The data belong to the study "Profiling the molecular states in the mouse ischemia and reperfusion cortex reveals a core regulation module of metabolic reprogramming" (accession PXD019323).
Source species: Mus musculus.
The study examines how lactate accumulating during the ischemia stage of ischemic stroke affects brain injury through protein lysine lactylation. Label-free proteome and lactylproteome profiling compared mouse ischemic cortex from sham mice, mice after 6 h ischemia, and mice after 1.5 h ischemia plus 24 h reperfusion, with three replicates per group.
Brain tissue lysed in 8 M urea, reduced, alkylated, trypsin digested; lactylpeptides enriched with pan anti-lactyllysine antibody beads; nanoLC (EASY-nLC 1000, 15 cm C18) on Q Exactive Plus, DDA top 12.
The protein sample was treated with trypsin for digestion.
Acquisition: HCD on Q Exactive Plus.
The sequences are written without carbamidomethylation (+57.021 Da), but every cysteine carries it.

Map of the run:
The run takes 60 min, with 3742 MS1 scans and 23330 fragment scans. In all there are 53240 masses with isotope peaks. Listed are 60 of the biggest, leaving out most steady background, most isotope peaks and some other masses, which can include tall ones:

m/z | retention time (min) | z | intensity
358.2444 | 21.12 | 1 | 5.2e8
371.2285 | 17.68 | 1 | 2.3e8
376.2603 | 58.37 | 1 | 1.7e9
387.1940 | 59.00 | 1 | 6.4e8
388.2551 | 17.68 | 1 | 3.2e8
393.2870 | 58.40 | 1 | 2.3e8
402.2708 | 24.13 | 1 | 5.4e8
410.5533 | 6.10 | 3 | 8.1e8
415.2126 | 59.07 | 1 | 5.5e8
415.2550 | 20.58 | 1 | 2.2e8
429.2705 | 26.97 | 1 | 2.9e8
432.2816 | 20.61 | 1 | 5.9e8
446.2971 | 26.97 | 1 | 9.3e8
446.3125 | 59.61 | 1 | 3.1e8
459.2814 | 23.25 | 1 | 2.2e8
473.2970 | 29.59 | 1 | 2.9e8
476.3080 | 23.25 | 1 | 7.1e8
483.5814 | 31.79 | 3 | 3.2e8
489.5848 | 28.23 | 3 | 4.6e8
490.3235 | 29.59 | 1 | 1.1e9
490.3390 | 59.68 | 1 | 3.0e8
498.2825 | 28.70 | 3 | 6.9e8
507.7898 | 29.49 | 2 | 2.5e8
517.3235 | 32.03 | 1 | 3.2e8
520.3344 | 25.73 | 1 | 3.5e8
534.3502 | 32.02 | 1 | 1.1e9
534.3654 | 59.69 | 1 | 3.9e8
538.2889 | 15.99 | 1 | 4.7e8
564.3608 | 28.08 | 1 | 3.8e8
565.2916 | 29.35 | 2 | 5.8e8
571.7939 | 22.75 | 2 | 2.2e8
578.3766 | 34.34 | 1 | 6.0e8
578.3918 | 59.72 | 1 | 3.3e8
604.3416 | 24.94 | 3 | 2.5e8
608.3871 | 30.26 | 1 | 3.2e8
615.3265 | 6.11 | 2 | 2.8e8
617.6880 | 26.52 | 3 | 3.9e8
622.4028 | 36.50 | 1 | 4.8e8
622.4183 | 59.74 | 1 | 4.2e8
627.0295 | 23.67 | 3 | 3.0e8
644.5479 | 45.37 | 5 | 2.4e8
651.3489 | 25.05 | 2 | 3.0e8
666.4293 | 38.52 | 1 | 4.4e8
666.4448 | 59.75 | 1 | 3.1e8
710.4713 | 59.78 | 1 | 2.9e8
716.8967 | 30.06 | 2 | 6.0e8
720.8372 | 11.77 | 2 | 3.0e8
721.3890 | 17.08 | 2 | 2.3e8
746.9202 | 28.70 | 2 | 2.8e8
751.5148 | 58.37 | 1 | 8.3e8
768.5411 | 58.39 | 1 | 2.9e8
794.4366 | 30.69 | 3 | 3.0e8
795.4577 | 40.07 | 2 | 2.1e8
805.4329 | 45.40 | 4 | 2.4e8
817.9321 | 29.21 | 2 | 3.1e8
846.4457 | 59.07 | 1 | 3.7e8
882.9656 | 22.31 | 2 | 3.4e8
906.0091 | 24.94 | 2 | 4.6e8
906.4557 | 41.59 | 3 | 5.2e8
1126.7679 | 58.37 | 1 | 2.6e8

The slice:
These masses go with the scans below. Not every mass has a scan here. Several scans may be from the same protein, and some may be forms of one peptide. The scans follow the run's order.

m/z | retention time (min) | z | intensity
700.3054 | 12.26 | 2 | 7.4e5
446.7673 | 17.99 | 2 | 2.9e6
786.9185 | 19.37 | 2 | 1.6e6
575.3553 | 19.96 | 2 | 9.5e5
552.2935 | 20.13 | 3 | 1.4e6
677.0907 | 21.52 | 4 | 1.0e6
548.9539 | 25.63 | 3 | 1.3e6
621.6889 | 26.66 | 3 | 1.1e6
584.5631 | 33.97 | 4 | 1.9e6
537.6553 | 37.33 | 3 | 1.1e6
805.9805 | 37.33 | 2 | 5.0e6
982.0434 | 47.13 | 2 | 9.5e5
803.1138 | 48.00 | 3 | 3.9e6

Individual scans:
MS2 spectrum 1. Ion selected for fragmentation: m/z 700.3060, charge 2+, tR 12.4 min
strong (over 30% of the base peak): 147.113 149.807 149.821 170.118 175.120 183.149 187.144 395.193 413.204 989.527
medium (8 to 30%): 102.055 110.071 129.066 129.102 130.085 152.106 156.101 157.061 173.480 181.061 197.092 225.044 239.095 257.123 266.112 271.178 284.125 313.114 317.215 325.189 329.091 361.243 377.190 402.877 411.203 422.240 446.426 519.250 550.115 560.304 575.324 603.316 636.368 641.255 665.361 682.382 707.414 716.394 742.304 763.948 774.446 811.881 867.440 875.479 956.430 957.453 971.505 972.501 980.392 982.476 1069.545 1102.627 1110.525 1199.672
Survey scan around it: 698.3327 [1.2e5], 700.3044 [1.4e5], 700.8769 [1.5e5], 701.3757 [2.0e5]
Labelled peaks: y1 +K (147.113) | y3 +FQ (422.240) | y4 +K[hydroxyisobutyryl] (636.368) | y5 +A (707.414) | y6 +C (867.440) | y7 +D (982.476) | y9 +GA (1110.525) | y1-H2O (129.102) | y1-NH3 (130.085) | b3-H2O (329.091) | a1 (102.055)
Possible peptides:
1) ECGADCAK[hydroxyisobutyryl]FQK (uncertain)
Source protein: N-acetylneuraminate-9-phosphate synthase (Nans, Q99J77), if the peptide is right

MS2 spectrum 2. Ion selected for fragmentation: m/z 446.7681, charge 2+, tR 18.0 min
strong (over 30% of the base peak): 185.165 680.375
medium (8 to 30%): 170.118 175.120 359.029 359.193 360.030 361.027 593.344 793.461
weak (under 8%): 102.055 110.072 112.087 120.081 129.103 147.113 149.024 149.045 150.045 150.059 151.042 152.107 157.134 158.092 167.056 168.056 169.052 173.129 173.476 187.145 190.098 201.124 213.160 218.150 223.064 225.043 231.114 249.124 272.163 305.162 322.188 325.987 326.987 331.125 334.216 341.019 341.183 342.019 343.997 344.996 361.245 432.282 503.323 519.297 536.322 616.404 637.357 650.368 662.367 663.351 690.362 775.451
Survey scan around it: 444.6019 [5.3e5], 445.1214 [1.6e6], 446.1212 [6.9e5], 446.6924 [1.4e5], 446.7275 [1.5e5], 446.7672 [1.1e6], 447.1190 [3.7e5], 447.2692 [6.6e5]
Labelled peaks: y1 +R (175.120) | y2 +F (322.188) | y3 +K[hydroxyisobutyryl] (536.322) | y4 +G (593.344) | y5 +S (680.375) | y6 +L (793.461) | b2 +VL (213.160) | y1-NH3 (158.092) | y2-NH3 (305.162) | y3-NH3 (519.297) | y5-H2O (662.367) | y5-NH3 (663.351) | y6-H2O (775.451) | a2 (185.165) | LS-CO internal (173.129) | LS internal (201.124) | GK[hydroxyisobutyryl] internal (272.163) | SGK[hydroxyisobutyryl]-H2O internal (341.183) | SGK[hydroxyisobutyryl] internal (359.193) | immonium R-NH3 (112.087) | immonium F (120.081)
Possible peptides:
1) VLSGK[hydroxyisobutyryl]FR (probable)
Source protein: Serine/threonine-protein kinase SIK3 (Sik3, Q6P4S6)

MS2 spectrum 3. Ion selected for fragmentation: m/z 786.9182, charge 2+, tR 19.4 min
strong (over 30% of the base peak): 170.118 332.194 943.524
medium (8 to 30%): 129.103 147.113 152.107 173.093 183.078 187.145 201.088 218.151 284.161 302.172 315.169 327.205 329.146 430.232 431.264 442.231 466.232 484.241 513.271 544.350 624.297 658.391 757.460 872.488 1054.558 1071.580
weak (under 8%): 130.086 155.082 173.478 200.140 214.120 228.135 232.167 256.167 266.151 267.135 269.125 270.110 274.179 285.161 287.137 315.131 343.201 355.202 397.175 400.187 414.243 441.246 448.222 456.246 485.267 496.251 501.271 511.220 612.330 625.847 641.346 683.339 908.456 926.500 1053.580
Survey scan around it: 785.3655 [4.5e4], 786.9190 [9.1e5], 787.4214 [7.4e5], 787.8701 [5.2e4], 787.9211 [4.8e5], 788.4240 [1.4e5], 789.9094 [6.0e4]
Labelled peaks: y1 +K (147.113) | y2 +A (218.151) | y3 +N (332.194) | y4 +V (431.264) | y5 +L (544.350) | y6 +N (658.391) | y7 +V (757.460) | y8 +D (872.488) | y9 +A (943.524) | y10 +Q (1071.580) | b2 +EA (201.088) | y1-H2O (129.103) | y1-NH3 (130.086) | y2-H2O (200.140) | y3-NH3 (315.169) | y9-NH3 (926.500) | y10-H2O (1053.580) | y10-NH3 (1054.558) | b2-H2O (183.078) | b3-H2O (270.110) | b4-H2O (484.241) | b6-H2O (683.339) | a2 (173.093) | VN internal (214.120) | NL internal (228.135) | SK[hydroxyisobutyryl]-CO internal (274.179) | SK[hydroxyisobutyryl]-H2O internal (284.161) | SK[hydroxyisobutyryl] internal (302.172) | QAD internal (315.131) | VNL internal (327.205) | DVN internal (329.146) | K[hydroxyisobutyryl]Q internal (343.201) | ADVN internal (400.187) | SK[hydroxyisobutyryl]Q internal (430.232) | NLVN internal (441.246) | DVNL internal (442.231) | ASK[hydroxyisobutyryl]Q internal (501.271)
Possible peptides:
1) EASK[hydroxyisobutyryl]QADVNLVNAK (probable)
Source protein: D-3-phosphoglycerate dehydrogenase (Phgdh, Q61753)

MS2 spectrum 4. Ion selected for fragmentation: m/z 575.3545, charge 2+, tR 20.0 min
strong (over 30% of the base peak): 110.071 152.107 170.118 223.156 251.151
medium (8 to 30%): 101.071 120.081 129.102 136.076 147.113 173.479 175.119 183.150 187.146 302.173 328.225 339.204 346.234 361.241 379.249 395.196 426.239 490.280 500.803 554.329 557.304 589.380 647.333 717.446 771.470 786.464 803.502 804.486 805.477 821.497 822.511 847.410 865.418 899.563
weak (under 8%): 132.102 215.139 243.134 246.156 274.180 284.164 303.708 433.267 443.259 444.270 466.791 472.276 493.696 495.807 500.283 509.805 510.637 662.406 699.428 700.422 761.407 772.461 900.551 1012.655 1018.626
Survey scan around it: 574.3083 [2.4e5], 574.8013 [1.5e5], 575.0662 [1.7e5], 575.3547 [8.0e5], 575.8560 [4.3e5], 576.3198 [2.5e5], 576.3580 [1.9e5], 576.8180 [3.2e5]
Labelled peaks: y1 +L (132.102) | y2 +K[hydroxyisobutyryl] (346.234) | y3 +S (433.267) | y6 +PLQ (771.470) | y7 +K (899.563) | y8 +L (1012.655) | b2 +HL (251.151) | b3 +K (379.249) | b5 +PL (589.380) | b6 +Q (717.446) | b7 +S (804.486) | b8 +K[hydroxyisobutyryl] (1018.626) | b8^2+ (509.805) | y2-H2O (328.225) | b3-H2O (361.241) | b6-H2O (699.428) | b6-NH3 (700.422) | b7-H2O (786.464) | b8-H2O^2+ (500.803) | a2 (223.156) | SK[hydroxyisobutyryl]-H2O internal (284.164) | SK[hydroxyisobutyryl] internal (302.173) | PLQ internal (339.204) | PLQS internal (426.239) | immonium Q (101.071) | immonium H (110.071)
Possible peptides:
1) HLKPLQSK[hydroxyisobutyryl]L (probable)
Source protein: Peroxisomal acyl-coenzyme A oxidase 1 (Acox1, Q9R0H0)

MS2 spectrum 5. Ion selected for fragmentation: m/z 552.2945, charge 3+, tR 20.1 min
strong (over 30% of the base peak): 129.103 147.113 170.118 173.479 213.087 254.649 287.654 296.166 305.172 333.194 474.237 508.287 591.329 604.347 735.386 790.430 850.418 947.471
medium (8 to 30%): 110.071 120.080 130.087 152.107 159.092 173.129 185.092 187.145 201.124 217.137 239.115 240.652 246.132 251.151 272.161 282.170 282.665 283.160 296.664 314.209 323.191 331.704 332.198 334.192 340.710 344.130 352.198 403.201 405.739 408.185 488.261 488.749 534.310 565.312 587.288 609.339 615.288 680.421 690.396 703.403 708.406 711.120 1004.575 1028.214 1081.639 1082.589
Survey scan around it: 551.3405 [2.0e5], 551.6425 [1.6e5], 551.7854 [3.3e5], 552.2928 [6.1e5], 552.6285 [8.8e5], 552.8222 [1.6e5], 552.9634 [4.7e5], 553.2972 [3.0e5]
Labelled peaks: y1 +K (147.113) | y2 +W (333.194) | y4 +GK[hydroxyisobutyryl] (604.347) | y5 +M (735.386) | y6 +D (850.418) | y7 +P (947.471) | y7^2+ (474.237) | b4 (508.287) | b4^2+ (254.649) | b5 +T (609.339) | b5^2+ (305.172) | b6 +V (708.406) | y1-H2O (129.103) | y1-NH3 (130.087) | b4-NH3^2+ (246.132) | b5-H2O (591.329) | b5-H2O^2+ (296.166) | b5-NH3^2+ (296.664) | b6-H2O (690.396) | TV-CO internal (173.129) | PD-CO internal (185.092) | TV internal (201.124) | PD internal (213.087) | HT internal (239.115) | IH internal (251.151) | GK[hydroxyisobutyryl] internal (272.161) | PDM internal (344.130) | IHT internal (352.198) | MGK[hydroxyisobutyryl] internal (403.201) | immonium H (110.071) | immonium W (159.092)
Possible peptides:
1) KEIHTVPDMGK[hydroxyisobutyryl]WK (probable)
Source protein: Serine/threonine-protein phosphatase 2A activator (Ptpa, P58389)

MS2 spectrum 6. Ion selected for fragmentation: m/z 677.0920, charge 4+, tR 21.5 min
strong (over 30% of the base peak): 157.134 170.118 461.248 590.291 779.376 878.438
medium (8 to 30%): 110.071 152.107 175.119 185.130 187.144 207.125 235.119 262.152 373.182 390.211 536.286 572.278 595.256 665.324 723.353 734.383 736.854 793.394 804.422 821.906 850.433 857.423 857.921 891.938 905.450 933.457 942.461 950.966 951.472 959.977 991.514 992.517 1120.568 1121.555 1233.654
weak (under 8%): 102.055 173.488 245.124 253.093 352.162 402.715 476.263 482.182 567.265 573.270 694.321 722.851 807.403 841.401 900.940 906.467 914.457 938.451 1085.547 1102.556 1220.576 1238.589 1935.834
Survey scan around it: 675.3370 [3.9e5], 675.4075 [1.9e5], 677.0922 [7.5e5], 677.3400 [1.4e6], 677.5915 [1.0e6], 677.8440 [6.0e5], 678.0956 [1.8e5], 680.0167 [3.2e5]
Labelled peaks: y1 +R (175.119) | y2 +S (262.152) | y3 +Q (390.211) | y4 +A (461.248) | y5 +E (590.291) | y6 +K[hydroxyisobutyryl] (804.422) | y6^2+ (402.715) | y8 +ST (992.517) | y10 +GA (1120.568) | y11 +L (1233.654) | y13^2+ +PH (734.383) | y15^2+ +SC (857.921) | y15^3+ (572.278) | y16^2+ +I (914.457) | y19^2+ +ENV (1085.547) | b2 +AL (185.130) | b5 +VDH (536.286) | b6 +E (665.324) | b7 +N (779.376) | b8 +V (878.438) | b9 +I (991.514) | b11 +SC (1238.589) | b13^2+ +PH (736.854) | b14^2+ +L (793.394) | b15^2+ +G (821.906) | b16^2+ +A (857.423) | b17^2+ +S (900.940) | b18^2+ +T (951.472) | y2-NH3 (245.124) | y3-NH3 (373.182) | y5-NH3 (573.270) | y10-H2O (1102.556) | y16-H2O^2+ (905.450) | b11-H2O (1220.576) | b17-H2O^2+ (891.938) | b18-H2O^2+ (942.461) | a2 (157.134) | PH-CO internal (207.125) | PH internal (235.119) | DH internal (253.093) | VDH internal (352.162) | PHLGA internal (476.263) | SCPH internal (482.182) | immonium E (102.055) | immonium H (110.071)
Possible peptides:
1) ALVDHENVISCPHLGASTK[hydroxyisobutyryl]EAQSR (probable)
Source protein: D-3-phosphoglycerate dehydrogenase (Phgdh, Q61753)

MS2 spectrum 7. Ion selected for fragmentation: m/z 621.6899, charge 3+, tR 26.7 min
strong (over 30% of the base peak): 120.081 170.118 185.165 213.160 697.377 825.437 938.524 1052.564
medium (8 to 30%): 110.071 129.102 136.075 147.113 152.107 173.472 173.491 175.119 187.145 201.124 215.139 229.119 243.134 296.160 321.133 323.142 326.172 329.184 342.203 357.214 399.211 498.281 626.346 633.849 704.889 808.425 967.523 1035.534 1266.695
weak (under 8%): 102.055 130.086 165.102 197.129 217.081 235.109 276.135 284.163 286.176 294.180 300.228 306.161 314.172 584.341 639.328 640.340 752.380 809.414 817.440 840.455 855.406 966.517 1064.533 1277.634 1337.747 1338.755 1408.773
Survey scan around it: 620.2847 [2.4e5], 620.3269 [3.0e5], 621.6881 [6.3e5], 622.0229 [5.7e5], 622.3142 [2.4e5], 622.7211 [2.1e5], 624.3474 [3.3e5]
Labelled peaks: y1 +R (175.119) | y3 +SH (399.211) | y4 +V (498.281) | y5 +Q (626.346) | y6 +A (697.377) | y7 +Q (825.437) | y8 +L (938.524) | y9 +N (1052.564) | y10 +K[hydroxyisobutyryl] (1266.695) | y10^2+ (633.849) | y11 +A (1337.747) | y12 +A (1408.773) | y12^2+ (704.889) | b2 +LV (213.160) | b3 +E (342.203) | y9-NH3 (1035.534) | y14-NH3^2+ (817.440) | a2 (185.165) | VE-CO internal (201.124) | EI-CO internal (215.139) | VE internal (229.119) | EI internal (243.134) | AK[hydroxyisobutyryl] internal (286.176) | EIA-H2O internal (296.160) | EIA internal (314.172) | K[hydroxyisobutyryl]N internal (329.184) | AAK[hydroxyisobutyryl] internal (357.214) | immonium E (102.055) | immonium H (110.071) | y11 isotope (1338.755)
Possible peptides:
1) LVEIAAK[hydroxyisobutyryl]NLQAQVSHR (probable)
Source protein: Peroxisomal acyl-coenzyme A oxidase 1 (Acox1, Q9R0H0)

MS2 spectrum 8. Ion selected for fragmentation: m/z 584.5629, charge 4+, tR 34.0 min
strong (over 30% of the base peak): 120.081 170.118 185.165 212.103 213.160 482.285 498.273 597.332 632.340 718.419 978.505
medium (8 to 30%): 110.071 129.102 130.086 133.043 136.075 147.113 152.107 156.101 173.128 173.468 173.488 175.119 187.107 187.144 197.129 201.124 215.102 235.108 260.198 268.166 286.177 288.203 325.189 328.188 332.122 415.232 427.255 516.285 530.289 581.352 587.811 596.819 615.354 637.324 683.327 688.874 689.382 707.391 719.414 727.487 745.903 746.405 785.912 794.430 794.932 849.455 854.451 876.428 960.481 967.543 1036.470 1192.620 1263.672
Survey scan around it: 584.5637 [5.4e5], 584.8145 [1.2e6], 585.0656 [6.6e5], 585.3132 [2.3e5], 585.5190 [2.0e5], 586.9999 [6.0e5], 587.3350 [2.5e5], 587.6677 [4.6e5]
Labelled peaks: y1 +R (175.119) | y2 +L (288.203) | y4 +GH (482.285) | y5 +V (581.352) | y6 +H (718.419) | y7 +M (849.455) | y8 +E (978.505) | y9 +K[hydroxyisobutyryl] (1192.620) | y9^2+ (596.819) | y10 +A (1263.672) | y10^2+ (632.340) | y11^2+ +I (688.874) | y12^2+ +N (745.903) | y13^2+ +P (794.430) | b2 +VI (213.160) | b4 +VD (427.255) | y8-H2O (960.481) | y9-H2O^2+ (587.811) | y13-NH3^2+ (785.912) | a2 (185.165) | VD-CO internal (187.107) | PN internal (212.103) | VD internal (215.102) | FS internal (235.108) | AK[hydroxyisobutyryl] internal (286.177) | PNI internal (325.189) | IVD internal (328.188) | immonium H (110.071) | immonium F (120.081) | y12^2+ isotope (746.405) | y13^2+ isotope (794.932)
Possible peptides:
1) VIVDFSSPNIAK[hydroxyisobutyryl]EMHVGHLR (probable)
Source protein: Arginine--tRNA ligase, cytoplasmic (Rars1, Q9D0I9)

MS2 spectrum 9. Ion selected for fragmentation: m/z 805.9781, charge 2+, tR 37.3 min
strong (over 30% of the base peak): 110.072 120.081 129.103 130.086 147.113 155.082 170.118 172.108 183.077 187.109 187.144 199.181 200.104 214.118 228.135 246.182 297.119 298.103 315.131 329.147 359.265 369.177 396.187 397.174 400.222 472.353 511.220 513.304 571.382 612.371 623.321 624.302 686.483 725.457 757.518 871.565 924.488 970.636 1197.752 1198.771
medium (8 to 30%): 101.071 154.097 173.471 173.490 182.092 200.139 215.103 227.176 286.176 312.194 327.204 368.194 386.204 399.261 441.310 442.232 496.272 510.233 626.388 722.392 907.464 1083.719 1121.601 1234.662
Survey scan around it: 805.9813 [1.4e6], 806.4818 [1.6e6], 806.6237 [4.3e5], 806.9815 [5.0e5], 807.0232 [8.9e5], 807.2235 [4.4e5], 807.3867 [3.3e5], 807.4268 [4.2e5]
Labelled peaks: y1 +K (147.113) | y2 +V (246.182) | y3 +L (359.265) | y4 +L (472.353) | y5 +K[hydroxyisobutyryl] (686.483) | y6 +A (757.518) | y7 +N (871.565) | y8 +V (970.636) | y9 +L (1083.719) | y10 +N (1197.752) | b2 +QA (200.104) | b3 +D (315.131) | y1-H2O (129.103) | y1-NH3 (130.086) | b2-H2O (182.092) | b2-NH3 (183.077) | b3-H2O (297.119) | b3-NH3 (298.103) | b4-H2O (396.187) | b4-NH3 (397.174) | b5-H2O (510.233) | b5-NH3 (511.220) | b6-H2O (623.321) | b6-NH3 (624.302) | b7-H2O (722.392) | b9-H2O (907.464) | b10-H2O (1121.601) | a1 (101.071) | a2 (172.108) | DV-CO internal (187.109) | LL-CO internal (199.181) | NL-CO internal (200.139) | VN internal (214.118) | DV internal (215.103) | LL internal (227.176) | NL internal (228.135) | AK[hydroxyisobutyryl] internal (286.176) | VNL internal (327.204) | DVN internal (329.147) | AK[hydroxyisobutyryl]L internal (399.261) | NAK[hydroxyisobutyryl] internal (400.222) | K[hydroxyisobutyryl]LL internal (441.310) | DVNL internal (442.232) | NAK[hydroxyisobutyryl]L internal (513.304)
Possible peptides:
1) QADVNLVNAK[hydroxyisobutyryl]LLVK (probable)
Source protein: D-3-phosphoglycerate dehydrogenase (Phgdh, Q61753)

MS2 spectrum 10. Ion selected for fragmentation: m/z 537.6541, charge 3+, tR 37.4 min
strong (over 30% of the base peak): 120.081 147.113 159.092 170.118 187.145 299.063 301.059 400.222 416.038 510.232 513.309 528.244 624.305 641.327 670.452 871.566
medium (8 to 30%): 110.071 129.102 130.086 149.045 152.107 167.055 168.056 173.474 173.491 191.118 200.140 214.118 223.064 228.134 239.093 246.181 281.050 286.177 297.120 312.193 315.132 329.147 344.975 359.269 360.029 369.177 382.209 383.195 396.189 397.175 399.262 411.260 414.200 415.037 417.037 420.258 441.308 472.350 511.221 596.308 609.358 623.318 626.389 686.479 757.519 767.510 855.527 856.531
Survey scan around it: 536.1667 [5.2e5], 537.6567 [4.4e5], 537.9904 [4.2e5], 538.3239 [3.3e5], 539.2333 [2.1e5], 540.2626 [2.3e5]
The same neutral mass as scan 9, in a different charge state and at about the same time. Recurring here: that scan's b3, y1, y2, y3, y4, y5, y6 and y7.
Labelled peaks: y1 +K (147.113) | y2 +V (246.181) | y3 +L (359.269) | y4 +L (472.350) | y5 +K[hydroxyisobutyryl] (686.479) | y6 +A (757.519) | y7 +N (871.566) | b3 +QAD (315.132) | b4 +V (414.200) | b5 +N (528.244) | b6 +L (641.327) | y1-H2O (129.102) | y1-NH3 (130.086) | b3-H2O (297.120) | b4-H2O (396.189) | b4-NH3 (397.175) | b5-H2O (510.232) | b5-NH3 (511.221) | b6-H2O (623.318) | b6-NH3 (624.305) | DVN internal (329.147) | AK[hydroxyisobutyryl]L internal (399.262) | NAK[hydroxyisobutyryl] internal (400.222) | K[hydroxyisobutyryl]LL internal (441.308) | NAK[hydroxyisobutyryl]L internal (513.309)
Possible peptides:
1) QADVNLVNAK[hydroxyisobutyryl]LLVK (probable)
Source protein: D-3-phosphoglycerate dehydrogenase (Phgdh, Q61753)

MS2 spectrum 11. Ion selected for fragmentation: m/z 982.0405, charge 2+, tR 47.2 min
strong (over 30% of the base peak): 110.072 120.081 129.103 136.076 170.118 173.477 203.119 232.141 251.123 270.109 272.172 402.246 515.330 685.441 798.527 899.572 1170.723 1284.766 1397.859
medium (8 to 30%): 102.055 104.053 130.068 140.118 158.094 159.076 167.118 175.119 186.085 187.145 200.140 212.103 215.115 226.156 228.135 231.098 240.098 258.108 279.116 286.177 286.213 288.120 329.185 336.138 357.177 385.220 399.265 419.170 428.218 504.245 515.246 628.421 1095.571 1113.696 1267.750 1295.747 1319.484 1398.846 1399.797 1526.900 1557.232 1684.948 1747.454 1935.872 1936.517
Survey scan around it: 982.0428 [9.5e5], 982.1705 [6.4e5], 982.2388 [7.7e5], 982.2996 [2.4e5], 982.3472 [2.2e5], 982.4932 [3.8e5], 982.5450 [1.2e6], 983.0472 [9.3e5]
Labelled peaks: y1 +R (175.119) | y2 +G (232.141) | y4 +GL (402.246) | y5 +L (515.330) | y6 +I (628.421) | y7 +G (685.441) | y8 +L (798.527) | y9 +T (899.572) | y10 +K[hydroxyisobutyryl] (1113.696) | y11 +G (1170.723) | y12 +N (1284.766) | y13 +L (1397.859) | y14 +E (1526.900) | y16 +GT (1684.948) | b2 +FM (279.116) | b3 +G (336.138) | y1-NH3 (158.094) | y2-NH3 (215.115) | y4-NH3 (385.220) | y12-NH3 (1267.750) | b4-H2O (419.170) | a2 (251.123) | GT internal (159.076) | LN-CO internal (200.140) | LN internal (228.135) | TE internal (231.098) | GTE-H2O internal (270.109) | GTE internal (288.120) | ELN internal (357.177) | immonium E (102.055) | immonium M (104.053) | immonium F (120.081)
Possible peptides:
1) FMGTELNGK[hydroxyisobutyryl]TLGILGLGR (probable)
Source protein: D-3-phosphoglycerate dehydrogenase (Phgdh, Q61753)

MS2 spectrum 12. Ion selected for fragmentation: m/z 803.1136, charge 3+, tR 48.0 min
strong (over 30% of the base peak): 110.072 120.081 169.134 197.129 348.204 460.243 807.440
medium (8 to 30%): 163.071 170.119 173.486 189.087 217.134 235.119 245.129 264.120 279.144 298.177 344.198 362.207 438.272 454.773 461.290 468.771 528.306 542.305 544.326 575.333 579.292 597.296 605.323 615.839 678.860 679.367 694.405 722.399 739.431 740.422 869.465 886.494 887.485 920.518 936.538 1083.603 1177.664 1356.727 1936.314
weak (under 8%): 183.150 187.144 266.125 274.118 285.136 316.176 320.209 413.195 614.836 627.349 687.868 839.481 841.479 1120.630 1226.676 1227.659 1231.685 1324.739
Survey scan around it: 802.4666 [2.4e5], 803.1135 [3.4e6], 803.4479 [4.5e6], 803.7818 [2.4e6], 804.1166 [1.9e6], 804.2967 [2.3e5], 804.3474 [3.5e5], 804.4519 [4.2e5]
Labelled peaks: y2 +SG (163.071) | y3 +T (264.120) | y5 +PV (460.243) | y6 +H (597.296) | y8 +PI (807.440) | y9 +L (920.518) | y11 +SL (1120.630) | y12 +G (1177.664) | y13 +F (1324.739) | b2 +FP (245.129) | b3 +V (344.198) | b6 +IQH (722.399) | b7 +F (869.465) | b8 +K[hydroxyisobutyryl] (1083.603) | b8^2+ (542.305) | b9^2+ +F (615.839) | b11^2+ +GS (687.868) | y6-H2O (579.292) | b11-H2O (1356.727) | b11-H2O^2+ (678.860) | a2 (217.134) | a6 (694.405) | a7 (841.479) | PV-CO internal (169.134) | TS internal (189.087) | PV internal (197.129) | HP internal (235.119) | QH internal (266.125) | HF internal (285.136) | PVT internal (298.177) | PIH internal (348.204) | FK[hydroxyisobutyryl] internal (362.207) | QHF internal (413.195) | PVIQ internal (438.272) | LPIH internal (461.290) | PIHPV internal (544.326) | PVIQH internal (575.333) | immonium H (110.072) | immonium F (120.081) | b11-H2O^2+ isotope (679.367)
Possible peptides:
1) FPVIQHFK[hydroxyisobutyryl]FGSLLPIHPVTSG (probable)
Source protein: Serine/threonine-protein phosphatase 2A activator (Ptpa, P58389)

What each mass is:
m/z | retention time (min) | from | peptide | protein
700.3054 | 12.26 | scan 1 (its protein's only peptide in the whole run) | ECGADCAK[hydroxyisobutyryl]FQK (only a guess) | Nans, if the peptide is right (rests on one peptide)
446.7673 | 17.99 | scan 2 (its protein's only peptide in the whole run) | VLSGK[hydroxyisobutyryl]FR | Sik3 (rests on one peptide)
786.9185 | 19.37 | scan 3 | EASK[hydroxyisobutyryl]QADVNLVNAK | Phgdh
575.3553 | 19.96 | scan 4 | HLKPLQSK[hydroxyisobutyryl]L | Acox1
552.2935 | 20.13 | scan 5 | KEIHTVPDMGK[hydroxyisobutyryl]WK | Ptpa
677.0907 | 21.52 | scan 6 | ALVDHENVISCPHLGASTK[hydroxyisobutyryl]EAQSR | Phgdh
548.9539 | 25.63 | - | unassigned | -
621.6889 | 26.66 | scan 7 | LVEIAAK[hydroxyisobutyryl]NLQAQVSHR | Acox1
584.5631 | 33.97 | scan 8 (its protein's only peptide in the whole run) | VIVDFSSPNIAK[hydroxyisobutyryl]EMHVGHLR | Rars1 (rests on one peptide)
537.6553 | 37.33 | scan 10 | QADVNLVNAK[hydroxyisobutyryl]LLVK | Phgdh
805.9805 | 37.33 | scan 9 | QADVNLVNAK[hydroxyisobutyryl]LLVK | Phgdh
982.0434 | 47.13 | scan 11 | FMGTELNGK[hydroxyisobutyryl]TLGILGLGR | Phgdh
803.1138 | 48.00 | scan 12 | FPVIQHFK[hydroxyisobutyryl]FGSLLPIHPVTSG | Ptpa

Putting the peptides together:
- Scans 3, 6, 9, 10 and 11: 4 peptides of D-3-phosphoglycerate dehydrogenase (Phgdh, Q61753). These scans cover residues 138-155, 271-294 and 381-398 of its 533 residues.
- Scans 4 and 7: 2 peptides of Peroxisomal acyl-coenzyme A oxidase 1 (Acox1, Q9R0H0). These scans cover residues 494-509 and 653-661 of its 661 residues.
- Scans 5 and 12: 2 peptides of Serine/threonine-protein phosphatase 2A activator (Ptpa, P58389). These scans cover residues 28-40 and 303-323 of its 323 residues.